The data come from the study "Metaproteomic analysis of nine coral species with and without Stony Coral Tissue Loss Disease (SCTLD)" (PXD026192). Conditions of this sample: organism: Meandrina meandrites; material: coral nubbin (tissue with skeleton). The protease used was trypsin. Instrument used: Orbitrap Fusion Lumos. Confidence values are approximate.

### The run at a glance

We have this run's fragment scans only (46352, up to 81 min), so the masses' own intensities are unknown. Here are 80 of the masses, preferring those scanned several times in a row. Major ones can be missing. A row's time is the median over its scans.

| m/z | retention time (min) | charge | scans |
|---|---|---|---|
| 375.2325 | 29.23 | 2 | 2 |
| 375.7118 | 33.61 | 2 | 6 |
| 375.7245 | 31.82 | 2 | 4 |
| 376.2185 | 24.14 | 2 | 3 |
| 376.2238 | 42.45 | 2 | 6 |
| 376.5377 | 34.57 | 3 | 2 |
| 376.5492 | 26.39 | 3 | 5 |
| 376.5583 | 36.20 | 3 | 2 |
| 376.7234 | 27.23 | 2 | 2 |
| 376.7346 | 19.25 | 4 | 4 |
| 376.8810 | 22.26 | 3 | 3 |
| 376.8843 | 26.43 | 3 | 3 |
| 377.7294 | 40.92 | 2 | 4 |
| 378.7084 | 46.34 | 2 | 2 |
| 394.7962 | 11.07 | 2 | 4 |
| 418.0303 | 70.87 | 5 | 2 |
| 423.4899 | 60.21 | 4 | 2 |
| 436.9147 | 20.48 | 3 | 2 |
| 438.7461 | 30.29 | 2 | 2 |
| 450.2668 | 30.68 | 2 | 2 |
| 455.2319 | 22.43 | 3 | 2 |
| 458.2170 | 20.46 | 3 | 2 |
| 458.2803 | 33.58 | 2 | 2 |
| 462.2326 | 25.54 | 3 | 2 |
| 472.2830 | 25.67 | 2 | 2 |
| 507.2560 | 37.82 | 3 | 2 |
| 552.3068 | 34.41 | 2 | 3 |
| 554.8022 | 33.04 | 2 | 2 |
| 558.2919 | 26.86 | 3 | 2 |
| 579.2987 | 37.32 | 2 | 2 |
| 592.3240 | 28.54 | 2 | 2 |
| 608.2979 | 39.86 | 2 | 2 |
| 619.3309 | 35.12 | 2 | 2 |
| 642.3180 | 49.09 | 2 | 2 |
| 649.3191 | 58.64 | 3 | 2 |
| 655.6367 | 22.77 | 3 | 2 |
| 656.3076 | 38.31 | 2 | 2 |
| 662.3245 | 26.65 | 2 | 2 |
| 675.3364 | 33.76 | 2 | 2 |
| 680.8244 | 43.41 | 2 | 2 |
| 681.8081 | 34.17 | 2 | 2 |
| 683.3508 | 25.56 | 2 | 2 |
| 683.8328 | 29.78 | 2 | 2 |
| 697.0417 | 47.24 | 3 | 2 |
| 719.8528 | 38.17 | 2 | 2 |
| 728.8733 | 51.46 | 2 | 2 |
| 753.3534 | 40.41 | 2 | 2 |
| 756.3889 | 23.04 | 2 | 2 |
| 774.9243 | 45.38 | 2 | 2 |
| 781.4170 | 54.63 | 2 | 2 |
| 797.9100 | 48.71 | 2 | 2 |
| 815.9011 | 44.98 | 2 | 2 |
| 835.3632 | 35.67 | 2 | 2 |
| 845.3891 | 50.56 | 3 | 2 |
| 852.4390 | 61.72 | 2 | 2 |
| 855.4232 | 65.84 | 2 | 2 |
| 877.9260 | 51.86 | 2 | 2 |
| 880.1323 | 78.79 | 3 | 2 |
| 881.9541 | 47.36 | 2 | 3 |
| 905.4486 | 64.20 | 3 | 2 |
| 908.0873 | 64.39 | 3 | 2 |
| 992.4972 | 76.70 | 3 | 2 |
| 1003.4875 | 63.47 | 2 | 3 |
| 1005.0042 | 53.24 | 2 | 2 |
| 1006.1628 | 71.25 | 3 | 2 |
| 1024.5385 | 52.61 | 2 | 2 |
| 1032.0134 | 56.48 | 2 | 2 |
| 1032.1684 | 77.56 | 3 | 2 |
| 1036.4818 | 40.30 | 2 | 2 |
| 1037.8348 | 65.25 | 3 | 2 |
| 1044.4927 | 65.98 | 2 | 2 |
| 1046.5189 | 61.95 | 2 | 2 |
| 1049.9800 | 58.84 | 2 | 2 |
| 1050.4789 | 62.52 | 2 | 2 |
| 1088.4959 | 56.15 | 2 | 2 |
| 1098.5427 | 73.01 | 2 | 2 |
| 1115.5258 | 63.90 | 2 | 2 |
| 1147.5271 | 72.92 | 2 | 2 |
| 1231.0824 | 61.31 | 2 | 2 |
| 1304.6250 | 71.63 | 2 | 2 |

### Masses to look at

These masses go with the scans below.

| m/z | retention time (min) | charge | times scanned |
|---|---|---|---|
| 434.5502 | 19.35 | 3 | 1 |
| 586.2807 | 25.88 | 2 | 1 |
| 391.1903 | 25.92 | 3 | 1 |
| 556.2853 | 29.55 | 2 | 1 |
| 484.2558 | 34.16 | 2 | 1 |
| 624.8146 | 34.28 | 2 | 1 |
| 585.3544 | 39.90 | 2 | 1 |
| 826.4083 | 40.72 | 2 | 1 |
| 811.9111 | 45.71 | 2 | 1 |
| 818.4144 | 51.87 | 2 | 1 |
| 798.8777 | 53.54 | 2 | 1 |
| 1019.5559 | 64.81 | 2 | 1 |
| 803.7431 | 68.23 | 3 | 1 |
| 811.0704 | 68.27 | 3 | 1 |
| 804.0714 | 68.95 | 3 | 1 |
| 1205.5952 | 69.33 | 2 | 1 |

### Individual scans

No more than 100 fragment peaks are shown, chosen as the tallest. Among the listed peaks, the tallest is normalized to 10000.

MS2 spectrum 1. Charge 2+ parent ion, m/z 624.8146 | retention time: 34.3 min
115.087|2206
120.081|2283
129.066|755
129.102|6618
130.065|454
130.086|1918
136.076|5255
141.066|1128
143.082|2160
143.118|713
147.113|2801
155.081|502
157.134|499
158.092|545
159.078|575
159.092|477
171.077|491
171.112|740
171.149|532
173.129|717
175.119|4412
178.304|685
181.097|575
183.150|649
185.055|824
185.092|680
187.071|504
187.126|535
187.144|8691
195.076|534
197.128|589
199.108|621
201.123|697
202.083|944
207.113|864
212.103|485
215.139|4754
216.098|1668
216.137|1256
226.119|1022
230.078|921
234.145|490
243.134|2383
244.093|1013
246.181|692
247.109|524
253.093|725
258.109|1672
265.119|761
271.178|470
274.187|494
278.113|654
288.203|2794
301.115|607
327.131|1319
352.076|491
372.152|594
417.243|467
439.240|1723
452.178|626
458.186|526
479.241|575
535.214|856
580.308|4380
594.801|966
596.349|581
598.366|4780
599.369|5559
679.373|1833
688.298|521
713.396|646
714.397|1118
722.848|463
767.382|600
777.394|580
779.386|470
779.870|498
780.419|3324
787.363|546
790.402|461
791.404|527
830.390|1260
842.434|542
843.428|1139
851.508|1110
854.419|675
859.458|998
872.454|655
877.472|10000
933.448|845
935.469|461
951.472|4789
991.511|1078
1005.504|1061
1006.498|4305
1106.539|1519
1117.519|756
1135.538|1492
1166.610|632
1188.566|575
Top hit: AADNPTVYEIR
Estimated probability: 0.99
Lower-ranked matches: nothing close
Fragment matches: y7 (877.472), immonium Y (136.076), y1 (175.119), y4 (580.308), y6 (780.419), y2 (288.203), a2 (115.087), b2 (143.082), y5 (679.373), y7++ (439.240), b3 (258.109), y9 (1106.539), int. DNP (327.131), y8 (991.511), y7-H2O (859.458), b5-NH3 (452.178), int. ADN (301.115), b4 (372.152), y1-NH3 (158.092), y2-NH3 (271.178), y3 (417.243)

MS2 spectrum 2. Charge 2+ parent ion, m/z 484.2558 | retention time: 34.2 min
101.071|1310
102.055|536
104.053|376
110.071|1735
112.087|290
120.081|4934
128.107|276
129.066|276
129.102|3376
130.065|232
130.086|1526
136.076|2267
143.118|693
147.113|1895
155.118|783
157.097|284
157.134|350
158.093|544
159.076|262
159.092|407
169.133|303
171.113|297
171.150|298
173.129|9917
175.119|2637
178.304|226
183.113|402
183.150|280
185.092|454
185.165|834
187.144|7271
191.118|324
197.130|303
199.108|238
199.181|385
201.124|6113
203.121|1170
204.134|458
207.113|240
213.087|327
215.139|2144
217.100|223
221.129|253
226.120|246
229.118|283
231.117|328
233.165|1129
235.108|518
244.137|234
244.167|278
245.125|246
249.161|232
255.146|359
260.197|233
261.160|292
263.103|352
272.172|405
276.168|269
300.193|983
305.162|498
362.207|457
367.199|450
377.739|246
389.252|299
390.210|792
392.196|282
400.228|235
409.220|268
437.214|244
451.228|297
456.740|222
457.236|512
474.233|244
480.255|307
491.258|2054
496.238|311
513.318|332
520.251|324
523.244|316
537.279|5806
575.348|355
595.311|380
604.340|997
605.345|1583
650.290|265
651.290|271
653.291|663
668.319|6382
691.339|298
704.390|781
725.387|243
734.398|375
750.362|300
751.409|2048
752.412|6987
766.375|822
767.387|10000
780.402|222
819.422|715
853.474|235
Top hit: TVVMGASFR
Estimated probability: 0.99
Lower-ranked matches: nothing close
Fragment matches: y7 (767.387), a2 (173.129), y6 (668.319), b2 (201.124), y5 (537.279), immonium F (120.081), y1 (175.119), int. GA-CO (101.071), int. VM-CO (203.121), b3 (300.193), y1-NH3 (158.093), int. SF (235.108), y2-NH3 (305.162), b2-H2O (183.113), immonium M (104.053), int. VM (231.117), y5-NH3 (520.251), y4 (480.255), y7-NH3 (750.362), immonium R-NH3 (112.087), y3-NH3 (392.196), int. GA (129.066), y6-NH3 (651.290), y3 (409.220), int. AS (159.076), int. SF-CO (207.113), int. SF-H2O (217.100)

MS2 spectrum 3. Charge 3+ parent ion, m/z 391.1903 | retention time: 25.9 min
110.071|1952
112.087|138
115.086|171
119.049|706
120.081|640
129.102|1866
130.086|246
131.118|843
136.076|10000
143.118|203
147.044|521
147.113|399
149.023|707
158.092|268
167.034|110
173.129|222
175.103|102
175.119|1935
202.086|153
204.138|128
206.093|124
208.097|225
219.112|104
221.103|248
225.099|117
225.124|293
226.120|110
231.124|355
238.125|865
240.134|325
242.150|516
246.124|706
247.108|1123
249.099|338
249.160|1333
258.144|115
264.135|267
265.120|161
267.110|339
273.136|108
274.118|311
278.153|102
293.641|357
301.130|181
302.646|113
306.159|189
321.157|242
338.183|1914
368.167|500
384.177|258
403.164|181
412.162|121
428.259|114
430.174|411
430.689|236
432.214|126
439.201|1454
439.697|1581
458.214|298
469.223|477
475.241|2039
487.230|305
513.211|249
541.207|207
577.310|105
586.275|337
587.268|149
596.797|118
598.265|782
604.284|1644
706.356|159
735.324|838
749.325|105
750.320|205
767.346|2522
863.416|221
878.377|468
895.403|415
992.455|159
Top hit: YLQYEHYR
Estimated probability: 0.99
Lower-ranked matches: nothing close
Fragment matches: immonium Y (136.076), y5 (767.346), y3 (475.241), immonium H (110.071), y1 (175.119), y2 (338.183), y4 (604.284), y6-NH3++ (439.697), y6-H2O++ (439.201), a2 (249.160), y3++ (238.125), int. LQ (242.150), y6-NH3 (878.377), y6 (895.403), int. YEH (430.174), y4-H2O++ (293.641), int. EH (267.110), int. EH-H2O (249.099), y4-H2O (586.275), y3-NH3 (458.214), y1-NH3 (158.092), y5++ (384.177), y2-NH3 (321.157), y5-NH3 (750.320), int. HY (301.130), immonium R-NH3 (112.087), int. YEH-H2O (412.162), y4++ (302.646), int. HY-CO (273.136)

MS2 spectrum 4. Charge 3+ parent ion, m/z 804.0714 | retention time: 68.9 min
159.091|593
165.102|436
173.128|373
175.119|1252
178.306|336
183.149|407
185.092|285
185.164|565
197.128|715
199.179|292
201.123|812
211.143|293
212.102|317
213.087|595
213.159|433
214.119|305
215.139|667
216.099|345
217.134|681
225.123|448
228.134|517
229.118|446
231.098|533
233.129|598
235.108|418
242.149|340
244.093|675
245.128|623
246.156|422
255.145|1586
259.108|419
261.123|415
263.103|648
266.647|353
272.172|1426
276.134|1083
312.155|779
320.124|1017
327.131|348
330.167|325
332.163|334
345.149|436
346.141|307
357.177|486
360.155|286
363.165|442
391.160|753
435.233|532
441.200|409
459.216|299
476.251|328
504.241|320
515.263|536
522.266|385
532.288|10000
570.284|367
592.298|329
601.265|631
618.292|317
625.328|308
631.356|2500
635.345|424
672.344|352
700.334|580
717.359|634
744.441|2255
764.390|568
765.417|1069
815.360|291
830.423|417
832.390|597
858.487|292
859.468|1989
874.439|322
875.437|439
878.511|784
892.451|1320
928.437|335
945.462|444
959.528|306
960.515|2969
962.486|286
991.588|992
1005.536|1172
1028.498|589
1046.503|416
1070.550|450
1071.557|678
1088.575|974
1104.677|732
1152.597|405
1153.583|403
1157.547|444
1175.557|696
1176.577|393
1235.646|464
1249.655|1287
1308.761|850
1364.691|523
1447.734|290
Top hit: FDGALNVDLTEFQTN[Deamidated]LVPYPR
Estimated probability: 0.55
Lower-ranked matches: FDGALNVDITEFQTN[Deamidated]LVPYPR, 0.45
Fragment matches (top candidate): y4 (532.288), y8 (960.515), y5 (631.356), y6 (744.441), y7 (859.468), y2-NH3 (255.145), y2 (272.172), y1 (175.119), int. FQ (276.134), b3 (320.124), y9 (1088.575), int. DL-CO (201.123), int. DLT-H2O (312.155), b4 (391.160), int. VP (197.128), b11 (1175.557), y9-NH3 (1071.557), int. DGA (244.093), int. LT (215.139), b2 (263.103), b7 (717.359), b6-NH3 (601.265), int. PY-CO (233.129), b8 (832.390), int. TE-H2O (213.087), b10-H2O (1028.498), b7-NH3 (700.334), int. LV-CO (185.164), y4-NH3 (515.263), int. TE (231.098), y3 (435.233), y11 (1364.691), int. LN (228.134), int. DGAL (357.177), y10 (1235.646), y9-H2O (1070.550), int. DL (229.118), b9 (945.462), b11-H2O (1157.547), a4 (363.165), int. LV (213.159), a2 (235.108), b10 (1046.503), int. PY (261.123), y4++ (266.647), int. GAL (242.149), b9-NH3 (928.437), a5 (476.251), int. DLT (330.167), b5 (504.241), b6 (618.292), int. NV (214.119), b8-NH3 (815.360), y12-H2O (1447.734)

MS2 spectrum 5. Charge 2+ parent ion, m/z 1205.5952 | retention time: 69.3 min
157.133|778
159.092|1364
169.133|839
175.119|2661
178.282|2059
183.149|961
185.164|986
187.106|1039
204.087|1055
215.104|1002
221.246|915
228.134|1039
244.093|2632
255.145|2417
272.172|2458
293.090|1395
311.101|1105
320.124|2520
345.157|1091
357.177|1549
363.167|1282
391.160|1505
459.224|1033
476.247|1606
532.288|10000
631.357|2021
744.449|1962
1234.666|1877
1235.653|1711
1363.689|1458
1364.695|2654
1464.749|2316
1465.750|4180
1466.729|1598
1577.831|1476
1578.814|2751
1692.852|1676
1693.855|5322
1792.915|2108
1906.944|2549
Top hit: FDGALNVDITEFQTN[Deamidated]LVPYPR
Estimated probability: 0.70
Lower-ranked matches: FDGALNVDLTEFQ[Deamidated]TNLVPYPR, 0.15; FDGALNVDITEFQ[Deamidated]TNLVPYPR, 0.10
Fragment matches (top candidate): y4 (532.288), y14 (1693.855), y12 (1465.750), y13 (1578.814), y1 (175.119), y11 (1364.695), int. DGA (244.093), y16 (1906.944), b3 (320.124), y2 (272.172), y2-NH3 (255.145), y15 (1792.915), y5 (631.357), y6 (744.449), y10 (1235.653), int. DGAL (357.177), b4 (391.160), a4 (363.167), int. VD-CO (187.106), int. LN (228.134), int. VD (215.104)

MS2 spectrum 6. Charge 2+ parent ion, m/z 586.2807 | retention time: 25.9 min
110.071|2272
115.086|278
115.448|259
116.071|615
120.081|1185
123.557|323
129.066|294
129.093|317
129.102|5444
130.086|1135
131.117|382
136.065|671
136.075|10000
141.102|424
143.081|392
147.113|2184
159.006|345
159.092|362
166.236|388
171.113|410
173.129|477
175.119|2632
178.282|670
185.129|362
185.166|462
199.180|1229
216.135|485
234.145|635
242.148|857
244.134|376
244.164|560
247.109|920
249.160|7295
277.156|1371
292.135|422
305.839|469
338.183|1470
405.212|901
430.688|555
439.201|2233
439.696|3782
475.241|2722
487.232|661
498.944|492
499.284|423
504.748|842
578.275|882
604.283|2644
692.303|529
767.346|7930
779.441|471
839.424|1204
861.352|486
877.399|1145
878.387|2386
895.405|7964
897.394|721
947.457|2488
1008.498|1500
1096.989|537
Same neutral mass as scan 3, in a different charge state and at about the same time. The peaks in common include scan 3's y1, y2, y3, y4, y5 and y6.
Top hit: YLQYEHYR
Estimated probability: 0.99
Lower-ranked matches: nothing close
Fragment matches: immonium Y (136.075), y6 (895.405), y5 (767.346), a2 (249.160), y6-NH3++ (439.696), y3 (475.241), y4 (604.283), y1 (175.119), y6-NH3 (878.387), immonium H (110.071), y6-H2O++ (439.201), y7 (1008.498), y2 (338.183), b2 (277.156), y6-H2O (877.399), b3 (405.212), int. LQ (242.148), y7++ (504.748)

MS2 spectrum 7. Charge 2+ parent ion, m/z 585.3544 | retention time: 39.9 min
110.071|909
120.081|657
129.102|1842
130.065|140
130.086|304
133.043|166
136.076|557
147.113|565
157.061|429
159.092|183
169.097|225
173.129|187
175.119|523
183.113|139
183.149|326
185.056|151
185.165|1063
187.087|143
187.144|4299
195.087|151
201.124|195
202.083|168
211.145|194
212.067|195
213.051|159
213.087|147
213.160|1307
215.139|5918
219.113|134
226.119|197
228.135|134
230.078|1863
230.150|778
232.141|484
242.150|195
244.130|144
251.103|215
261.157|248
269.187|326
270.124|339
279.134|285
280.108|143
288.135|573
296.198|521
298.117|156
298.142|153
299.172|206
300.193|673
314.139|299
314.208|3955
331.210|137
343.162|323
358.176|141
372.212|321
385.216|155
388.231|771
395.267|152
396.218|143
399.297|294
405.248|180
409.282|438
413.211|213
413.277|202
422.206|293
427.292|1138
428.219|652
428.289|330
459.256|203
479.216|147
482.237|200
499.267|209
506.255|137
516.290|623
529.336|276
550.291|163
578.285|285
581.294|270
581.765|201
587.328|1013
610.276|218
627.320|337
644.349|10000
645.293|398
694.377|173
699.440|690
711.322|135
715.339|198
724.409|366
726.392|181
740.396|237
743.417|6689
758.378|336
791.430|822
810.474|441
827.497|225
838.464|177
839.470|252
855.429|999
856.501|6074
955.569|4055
Top hit: TLVLVGAQGVGR
Estimated probability: 0.99
Lower-ranked matches: nothing close
Fragment matches: y7 (644.349), y8 (743.417), y9 (856.501), b2 (215.139), a2 (187.144), y10 (955.569), b3 (314.208), int. LV (213.160), b4 (427.292), int. LV-CO (185.165), y6 (587.328), y4 (388.231), y5 (516.290), y1 (175.119), b3-H2O (296.198), y2 (232.141), b4-H2O (409.282), y7-NH3 (627.320), y8++ (372.212), a4 (399.297), y9-NH3 (839.470), y5-NH3 (499.267), y8-NH3 (726.392), y3 (331.210), int. VGA (228.135)

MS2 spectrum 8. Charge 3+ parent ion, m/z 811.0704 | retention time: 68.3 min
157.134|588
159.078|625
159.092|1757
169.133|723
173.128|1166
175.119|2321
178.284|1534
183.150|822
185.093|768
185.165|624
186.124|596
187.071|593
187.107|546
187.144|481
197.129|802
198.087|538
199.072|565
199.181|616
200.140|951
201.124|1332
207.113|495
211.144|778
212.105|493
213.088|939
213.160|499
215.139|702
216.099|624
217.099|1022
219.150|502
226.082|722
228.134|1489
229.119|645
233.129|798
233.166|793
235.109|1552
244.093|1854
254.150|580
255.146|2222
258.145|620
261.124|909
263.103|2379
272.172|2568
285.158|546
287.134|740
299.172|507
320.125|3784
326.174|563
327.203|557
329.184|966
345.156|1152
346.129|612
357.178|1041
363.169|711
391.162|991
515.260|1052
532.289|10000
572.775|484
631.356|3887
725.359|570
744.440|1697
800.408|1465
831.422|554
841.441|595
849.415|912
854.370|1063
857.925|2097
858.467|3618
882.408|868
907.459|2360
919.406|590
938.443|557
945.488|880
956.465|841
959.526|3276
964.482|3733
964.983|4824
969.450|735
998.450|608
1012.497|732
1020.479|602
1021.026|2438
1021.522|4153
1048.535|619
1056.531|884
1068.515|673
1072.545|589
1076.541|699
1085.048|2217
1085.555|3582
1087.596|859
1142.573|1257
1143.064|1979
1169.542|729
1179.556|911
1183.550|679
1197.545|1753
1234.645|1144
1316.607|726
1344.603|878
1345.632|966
Top hit: FDGALNVDLTEFQTNLVPYPR, carrying a sodium ion in place of a proton (+21.982 Da) at an undetermined site
Estimated probability: 0.50
Lower-ranked matches: FDGALNVDITEFQTNLVPYPR plus a sodium ion in place of a proton (+21.982 Da), site not determined, 0.40
Fragment matches (top candidate): y4 (532.289), y16++ M+1 (964.983), y17++ M+1 (1021.522), y5 (631.356), b3 (320.125), y16++ (964.482), y19++ M+1 (1085.555), y8 (959.526), y2 (272.172), y17++ (1021.026), b2 (263.103), y15++ (907.459), y1 (175.119), y2-NH3 (255.146), y19++ (1085.048), y14++ (857.925), int. DGA (244.093), b11 (1197.545), y6 (744.440), a2 (235.109), int. LN (228.134), y20++ (1142.573), y10 (1234.645), b8 (854.370), y4-NH3 (515.260), int. DGAL (357.178), b4 (391.162), int. TNL (329.184), int. LN-CO (200.140), y14-NH3++ (849.415), int. PY (261.124), y18++ (1056.531), b12 (1344.603), y9 (1087.596), int. VP (197.129), int. PY-CO (233.129), y17-NH3++ (1012.497), a11 (1169.542), a12 (1316.607), int. VP-CO (169.133), a4 (363.169), int. LT (215.139), y19-NH3++ (1076.541), b10 (1068.515), int. LV-CO (185.165), int. TN (216.099), int. LNV (327.203), int. TN-H2O (198.087), int. ALN (299.172), int. LV (213.160), int. LT-CO (187.144)

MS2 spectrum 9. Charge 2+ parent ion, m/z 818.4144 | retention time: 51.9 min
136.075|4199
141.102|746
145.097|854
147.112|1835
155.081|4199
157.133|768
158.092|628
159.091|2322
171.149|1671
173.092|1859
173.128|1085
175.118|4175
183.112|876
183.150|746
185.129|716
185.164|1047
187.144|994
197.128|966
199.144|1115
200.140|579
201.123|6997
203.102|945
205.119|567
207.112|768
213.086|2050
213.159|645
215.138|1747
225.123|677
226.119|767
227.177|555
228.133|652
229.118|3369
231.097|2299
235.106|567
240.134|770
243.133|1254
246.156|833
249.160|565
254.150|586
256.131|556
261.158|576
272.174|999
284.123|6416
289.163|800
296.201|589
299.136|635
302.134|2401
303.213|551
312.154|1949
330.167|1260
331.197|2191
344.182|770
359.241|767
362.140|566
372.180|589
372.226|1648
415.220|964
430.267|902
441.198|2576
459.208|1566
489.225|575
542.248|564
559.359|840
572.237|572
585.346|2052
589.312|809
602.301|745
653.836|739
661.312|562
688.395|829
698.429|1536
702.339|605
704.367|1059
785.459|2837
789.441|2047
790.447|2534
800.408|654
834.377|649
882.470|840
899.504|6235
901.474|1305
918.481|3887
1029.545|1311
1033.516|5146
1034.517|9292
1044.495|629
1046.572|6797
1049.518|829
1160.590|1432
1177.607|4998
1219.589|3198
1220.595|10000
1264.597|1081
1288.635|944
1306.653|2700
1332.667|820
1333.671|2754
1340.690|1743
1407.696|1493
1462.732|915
Top hit: DLTEMFNSLGRPQK
Estimated probability: 0.99
Lower-ranked matches: nothing close
Fragment matches: a2 (201.123), y9 (1046.572), y8 (899.504), y10 (1177.607), b2 (229.118), y7 (785.459), y11 (1306.653), b4-H2O (441.198), y5 (585.346), b3-H2O (312.154), y1 (147.112), y3 (372.226), b4 (459.208), y6 (698.429), y12 (1407.696), y10-NH3 (1160.590), y9-NH3 (1029.545), b3 (330.167), b11 (1264.597), y11-H2O (1288.635), y8-NH3 (882.470), y10++ (589.312), int. LTE (344.182), y11++ (653.836), b5-H2O (572.237), int. TEM (362.140)

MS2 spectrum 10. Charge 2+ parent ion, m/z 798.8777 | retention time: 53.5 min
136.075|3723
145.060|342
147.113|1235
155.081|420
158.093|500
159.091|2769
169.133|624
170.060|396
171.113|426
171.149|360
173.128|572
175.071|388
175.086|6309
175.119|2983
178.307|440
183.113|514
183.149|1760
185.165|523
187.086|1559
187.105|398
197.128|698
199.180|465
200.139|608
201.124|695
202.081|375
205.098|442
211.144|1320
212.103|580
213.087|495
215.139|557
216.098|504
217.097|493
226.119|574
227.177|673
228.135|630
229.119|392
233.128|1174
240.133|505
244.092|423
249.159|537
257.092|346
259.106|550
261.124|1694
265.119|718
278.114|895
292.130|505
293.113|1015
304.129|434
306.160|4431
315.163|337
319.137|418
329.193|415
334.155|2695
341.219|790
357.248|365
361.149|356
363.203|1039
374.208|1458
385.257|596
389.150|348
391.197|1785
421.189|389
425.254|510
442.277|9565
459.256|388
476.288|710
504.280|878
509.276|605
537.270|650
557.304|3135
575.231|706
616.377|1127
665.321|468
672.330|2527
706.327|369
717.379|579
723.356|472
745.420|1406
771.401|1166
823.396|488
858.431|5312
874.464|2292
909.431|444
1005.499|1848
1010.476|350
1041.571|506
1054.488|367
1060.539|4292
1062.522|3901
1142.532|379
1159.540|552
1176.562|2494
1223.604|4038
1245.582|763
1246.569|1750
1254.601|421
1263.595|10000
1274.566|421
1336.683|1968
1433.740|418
Top hit: FWSNGFSVDDGPLR
Estimated probability: 0.99
Lower-ranked matches: nothing close
Fragment matches: y12 (1263.595), y4 (442.277), y8 (858.431), a2 (306.160), y10 (1062.522), y5 (557.304), y1 (175.119), immonium W (159.091), b2 (334.155), y6 (672.330), y11 (1176.562), y9 (1005.499), int. GFSV (391.197), int. PL-CO (183.149), y12-NH3 (1246.569), int. PL (211.144), y7 (771.401), y12-H2O (1245.582), y3 (385.257), y11-NH3 (1159.540), int. SNG (259.106), y4-NH3 (425.254), int. GFS (292.130), y1-NH3 (158.093), int. GF (205.098), int. GP (155.081), b3 (421.189), int. SN (202.081)

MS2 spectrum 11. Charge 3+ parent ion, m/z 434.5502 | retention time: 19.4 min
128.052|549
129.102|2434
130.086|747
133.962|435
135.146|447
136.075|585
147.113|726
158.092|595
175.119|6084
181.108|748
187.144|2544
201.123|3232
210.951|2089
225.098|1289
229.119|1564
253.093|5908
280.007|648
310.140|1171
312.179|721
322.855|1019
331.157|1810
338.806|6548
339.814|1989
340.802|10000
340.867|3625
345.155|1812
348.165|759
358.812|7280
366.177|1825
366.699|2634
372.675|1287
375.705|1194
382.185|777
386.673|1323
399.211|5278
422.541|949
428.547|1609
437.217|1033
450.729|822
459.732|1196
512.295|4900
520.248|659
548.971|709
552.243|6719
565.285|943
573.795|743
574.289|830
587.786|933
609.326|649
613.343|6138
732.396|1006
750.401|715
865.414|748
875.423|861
Top hit: HDIADHTISHR
Estimated probability: 0.99
Lower-ranked matches: nothing close
Fragment matches: b5 (552.243), y5 (613.343), y1 (175.119), b2 (253.093), y3 (399.211), y4 (512.295), int. IS (201.123), y6-H2O++ (366.699), b3 (366.177), b6++ (345.155), precursor-H2O+++ (428.547), int. DI (229.119), b7-H2O++ (386.673), a2 (225.098), y8-H2O++ (459.732), y6++ (375.705), b4 (437.217), y6-H2O (732.396), y3-NH3 (382.185), b3-H2O (348.165), y2 (312.179), y6 (750.401), y1-NH3 (158.092)

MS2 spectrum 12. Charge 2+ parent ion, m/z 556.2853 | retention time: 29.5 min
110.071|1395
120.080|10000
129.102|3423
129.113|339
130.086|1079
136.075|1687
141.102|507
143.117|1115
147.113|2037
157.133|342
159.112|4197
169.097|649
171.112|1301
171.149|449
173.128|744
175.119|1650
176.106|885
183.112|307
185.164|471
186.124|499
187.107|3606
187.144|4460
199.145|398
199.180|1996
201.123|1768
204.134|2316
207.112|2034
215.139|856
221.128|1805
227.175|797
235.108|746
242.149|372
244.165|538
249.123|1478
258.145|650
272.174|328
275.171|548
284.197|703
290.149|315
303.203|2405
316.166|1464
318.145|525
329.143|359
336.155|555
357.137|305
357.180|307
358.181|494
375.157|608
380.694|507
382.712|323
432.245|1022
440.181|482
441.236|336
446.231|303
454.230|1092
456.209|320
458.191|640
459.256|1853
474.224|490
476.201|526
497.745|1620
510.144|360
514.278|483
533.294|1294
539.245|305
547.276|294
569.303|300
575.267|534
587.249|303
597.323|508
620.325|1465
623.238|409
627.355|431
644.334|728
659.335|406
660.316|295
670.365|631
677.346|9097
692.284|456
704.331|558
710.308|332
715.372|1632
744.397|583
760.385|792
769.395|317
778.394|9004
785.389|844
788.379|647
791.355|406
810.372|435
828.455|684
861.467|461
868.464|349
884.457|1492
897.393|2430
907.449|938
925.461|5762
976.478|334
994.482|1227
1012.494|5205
Top hit: VSFTGSTEVGK
Estimated probability: 0.99
Lower-ranked matches: nothing close
Fragment matches: immonium F (120.080), y7 (677.346), y8 (778.394), y9 (925.461), y10 (1012.494), a2 (159.112), b2 (187.107), y1-H2O (129.102), y3 (303.203), y2 (204.134), y1 (147.113), int. SF-CO (207.112), int. FT-CO (221.128), y10-H2O++ (497.745), int. FT (249.123), y6 (620.325), b3-H2O (316.166), y5 (533.294), y10-H2O (994.482), y9-H2O++ (454.230), y1-NH3 (130.086), y4 (432.245), y9-H2O (907.449), y8-H2O (760.385), int. SF (235.108), y5-H2O++ (258.145), b2-H2O (169.097), int. SFT (336.155), int. SFT-H2O (318.145), y8-H2O++ (380.694), y2-H2O (186.124), y7-H2O (659.335), b8-H2O (791.355), y7-NH3 (660.316), precursor-H2O++ (547.276)
Apparently also in the isolation window: AVLIAGQPGTGK (2+, m/z 556.33): b2 (171.112), b3 (284.197), y5 (459.256), y7 (644.334), y8 (715.372), y9 (828.455)

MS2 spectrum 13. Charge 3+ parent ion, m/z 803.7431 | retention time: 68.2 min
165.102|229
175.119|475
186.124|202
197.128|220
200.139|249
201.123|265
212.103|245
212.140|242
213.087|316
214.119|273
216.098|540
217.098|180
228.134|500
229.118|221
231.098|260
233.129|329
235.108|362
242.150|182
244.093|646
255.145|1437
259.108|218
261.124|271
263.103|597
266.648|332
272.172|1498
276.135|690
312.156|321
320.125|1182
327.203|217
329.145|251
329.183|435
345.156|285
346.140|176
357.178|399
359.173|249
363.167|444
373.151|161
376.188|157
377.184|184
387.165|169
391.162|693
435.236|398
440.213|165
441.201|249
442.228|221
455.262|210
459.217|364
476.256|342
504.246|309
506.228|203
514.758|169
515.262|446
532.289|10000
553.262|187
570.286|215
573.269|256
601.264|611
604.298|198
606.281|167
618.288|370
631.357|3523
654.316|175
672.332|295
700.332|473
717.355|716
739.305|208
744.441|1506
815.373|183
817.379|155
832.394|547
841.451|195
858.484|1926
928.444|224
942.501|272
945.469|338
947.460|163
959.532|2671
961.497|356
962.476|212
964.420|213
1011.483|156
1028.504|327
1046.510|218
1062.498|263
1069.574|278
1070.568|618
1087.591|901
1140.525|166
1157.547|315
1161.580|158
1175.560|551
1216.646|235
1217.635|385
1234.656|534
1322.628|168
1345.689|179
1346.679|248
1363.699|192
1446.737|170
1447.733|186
Top hit: FDGALNVDLTEFQTNLVPYPR
Estimated probability: 0.85
Lower-ranked matches: FDGALNVDITEFQTNLVPYPR, 0.15
Fragment matches (top candidate): y4 (532.289), y5 (631.357), y8 (959.532), y7 (858.484), y6 (744.441), y2 (272.172), y2-NH3 (255.145), b3 (320.125), y9 (1087.591), b7 (717.355), b4 (391.162), int. FQ (276.135), int. DGA (244.093), y9-NH3 (1070.568), b6-NH3 (601.264), b2 (263.103), b11 (1175.560), int. TN (216.098), y10 (1234.656), int. LN (228.134), y1 (175.119), b7-NH3 (700.332), y4-NH3 (515.262), a4 (363.167), int. TNL (329.183), int. DGAL (357.178), y3 (435.236), y10-NH3 (1217.635), b6 (618.288), a2 (235.108), b9 (945.469), y4++ (266.648), int. PY-CO (233.129), b10-H2O (1028.504), int. TE-H2O (213.087), b11-H2O (1157.547), b5 (504.246), y9-H2O (1069.574), int. NV (214.119), y8-NH3 (942.501), int. PY (261.124), int. DL-CO (201.123), int. TE (231.098), int. NVD (329.145), int. FQT-H2O (359.173), int. LN-CO (200.139), y11-NH3 (1346.679), y10-H2O (1216.646), b9-NH3 (928.444), int. DL (229.118), int. LNVD (442.228), int. VP (197.128), b10 (1046.510), int. LNV (327.203), int. TEFQ (506.228), int. NV-CO (186.124), y7-NH3 (841.451), y11 (1363.699), y12-NH3 (1447.733), int. FQT (377.184), int. GAL (242.150), y11-H2O (1345.689), y12-H2O (1446.737), b12 (1322.628), b4-H2O (373.151)

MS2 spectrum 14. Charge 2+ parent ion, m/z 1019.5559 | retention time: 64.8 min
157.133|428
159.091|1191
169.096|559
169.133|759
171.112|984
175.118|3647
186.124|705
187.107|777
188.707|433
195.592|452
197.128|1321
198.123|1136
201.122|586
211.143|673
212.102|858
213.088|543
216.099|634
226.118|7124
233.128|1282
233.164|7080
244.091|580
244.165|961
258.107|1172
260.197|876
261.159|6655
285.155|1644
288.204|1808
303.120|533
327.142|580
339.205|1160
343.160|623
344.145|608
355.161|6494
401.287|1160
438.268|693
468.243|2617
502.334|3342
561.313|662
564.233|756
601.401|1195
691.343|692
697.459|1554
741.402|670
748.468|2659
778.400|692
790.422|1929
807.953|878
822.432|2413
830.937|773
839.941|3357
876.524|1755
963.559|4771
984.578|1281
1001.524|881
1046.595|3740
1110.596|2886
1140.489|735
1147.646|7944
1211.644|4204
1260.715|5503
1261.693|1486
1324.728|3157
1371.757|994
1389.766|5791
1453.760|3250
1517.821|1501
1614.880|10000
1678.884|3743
Top hit: FLVPQELTM[Oxidation]SQFVTIIR
Estimated probability: 0.99
Lower-ranked matches: nothing close
Fragment matches: y14-CH4SO (1614.880), y10-CH4SO (1147.646), a2 (233.164), b2 (261.159), int. PQE (355.161), y12-CH4SO (1389.766), y8 (963.559), y10 (1211.644), y14 (1678.884), y9-CH4SO (1046.595), y1 (175.118), y14++ (839.941), y4 (502.334), y12 (1453.760), y11 (1324.728), y9 (1110.596), y6 (748.468), int. PQEL (468.243), y2 (288.204), y7 (876.524), y13-CH4SO (1517.821), y5 (601.401), y3 (401.287), y14-H2O++ (830.937), int. LVPQ (438.268)

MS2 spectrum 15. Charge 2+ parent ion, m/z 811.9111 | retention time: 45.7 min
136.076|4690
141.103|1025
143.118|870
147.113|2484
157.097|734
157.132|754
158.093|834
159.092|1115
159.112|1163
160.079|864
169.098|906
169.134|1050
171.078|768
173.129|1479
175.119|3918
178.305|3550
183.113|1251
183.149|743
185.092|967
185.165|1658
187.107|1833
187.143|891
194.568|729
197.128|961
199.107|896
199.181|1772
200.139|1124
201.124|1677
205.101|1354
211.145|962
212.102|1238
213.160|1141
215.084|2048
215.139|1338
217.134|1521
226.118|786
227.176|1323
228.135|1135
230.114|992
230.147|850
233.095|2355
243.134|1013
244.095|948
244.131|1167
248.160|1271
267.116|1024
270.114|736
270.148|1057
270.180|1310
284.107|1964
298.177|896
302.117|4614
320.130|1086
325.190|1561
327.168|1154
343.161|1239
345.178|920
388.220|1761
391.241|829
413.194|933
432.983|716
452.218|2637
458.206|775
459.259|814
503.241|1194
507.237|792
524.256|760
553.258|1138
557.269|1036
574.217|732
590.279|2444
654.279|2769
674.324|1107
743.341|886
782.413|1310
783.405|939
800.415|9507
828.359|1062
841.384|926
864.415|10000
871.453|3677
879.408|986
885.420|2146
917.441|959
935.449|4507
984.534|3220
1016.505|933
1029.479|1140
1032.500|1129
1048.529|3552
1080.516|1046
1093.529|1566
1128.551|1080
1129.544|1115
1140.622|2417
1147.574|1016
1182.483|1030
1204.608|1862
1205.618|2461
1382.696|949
Top hit: none found

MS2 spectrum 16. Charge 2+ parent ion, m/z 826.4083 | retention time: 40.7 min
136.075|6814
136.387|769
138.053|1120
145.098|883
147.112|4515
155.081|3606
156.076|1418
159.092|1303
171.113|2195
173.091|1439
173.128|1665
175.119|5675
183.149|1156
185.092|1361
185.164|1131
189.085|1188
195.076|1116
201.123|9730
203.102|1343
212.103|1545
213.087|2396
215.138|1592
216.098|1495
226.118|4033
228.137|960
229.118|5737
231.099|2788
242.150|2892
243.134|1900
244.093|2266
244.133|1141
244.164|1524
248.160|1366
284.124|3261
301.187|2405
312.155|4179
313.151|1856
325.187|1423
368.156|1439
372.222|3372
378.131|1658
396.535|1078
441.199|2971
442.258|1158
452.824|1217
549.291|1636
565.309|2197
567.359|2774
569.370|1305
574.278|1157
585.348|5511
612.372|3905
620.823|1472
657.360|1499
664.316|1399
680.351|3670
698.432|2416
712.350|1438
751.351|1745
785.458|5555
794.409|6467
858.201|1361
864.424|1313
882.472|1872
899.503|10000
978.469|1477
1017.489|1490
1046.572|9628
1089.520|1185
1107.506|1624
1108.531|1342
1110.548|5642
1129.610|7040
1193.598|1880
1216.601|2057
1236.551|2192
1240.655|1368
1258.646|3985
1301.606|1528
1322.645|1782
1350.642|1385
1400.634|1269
Compared with scan 9, the neutral mass is about 15.99 Da heavier. The peaks in common include scan 9's b2, y1, y3, y5, y6, y7, y8 and y9. Moved by the same mass: scan 9's y10 to 1193.598, y11 to 1322.645.
Top hit: DLTEM[Oxidation]FNSLGRPQK
Estimated probability: 0.99
Lower-ranked matches: nothing close
Fragment matches: y8 (899.503), a2 (201.123), y9 (1046.572), y10-CH4SO (1129.610), precursor-CH4SO++ (794.409), b2 (229.118), y7 (785.458), y5 (585.348), y1 (147.112), b3-H2O (312.155), y11-CH4SO (1258.646), y12-CH4SO++ (680.351), y3 (372.222), b4-H2O (441.199), y6 (698.432), y10 (1193.598), y8-NH3 (882.472), y11 (1322.645), int. TEM[Oxidation] (378.131), y12++ (712.350)

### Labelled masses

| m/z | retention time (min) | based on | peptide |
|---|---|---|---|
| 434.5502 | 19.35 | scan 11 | HDIADHTISHR |
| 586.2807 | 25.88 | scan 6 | YLQYEHYR |
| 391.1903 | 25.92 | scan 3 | YLQYEHYR |
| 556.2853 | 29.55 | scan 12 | VSFTGSTEVGK |
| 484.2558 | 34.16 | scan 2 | TVVMGASFR |
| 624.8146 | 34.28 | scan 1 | AADNPTVYEIR |
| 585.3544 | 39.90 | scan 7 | TLVLVGAQGVGR |
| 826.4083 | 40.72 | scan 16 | DLTEM[Oxidation]FNSLGRPQK |
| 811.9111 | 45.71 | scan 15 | unlabelled |
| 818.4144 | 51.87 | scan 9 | DLTEMFNSLGRPQK |
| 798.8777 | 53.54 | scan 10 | FWSNGFSVDDGPLR |
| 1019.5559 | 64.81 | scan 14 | FLVPQELTM[Oxidation]SQFVTIIR |
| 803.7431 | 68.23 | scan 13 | FDGALNVDLTEFQTNLVPYPR |
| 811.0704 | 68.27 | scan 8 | FDGALNVDLTEFQTNLVPYPR plus a sodium ion in place of a proton (+21.982 Da), site not determined (I or L uncertain) |
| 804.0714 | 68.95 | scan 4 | FDGALNVDLTEFQTN[Deamidated]LVPYPR (I or L uncertain) |
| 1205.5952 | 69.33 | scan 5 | FDGALNVDITEFQTN[Deamidated]LVPYPR (site uncertain) |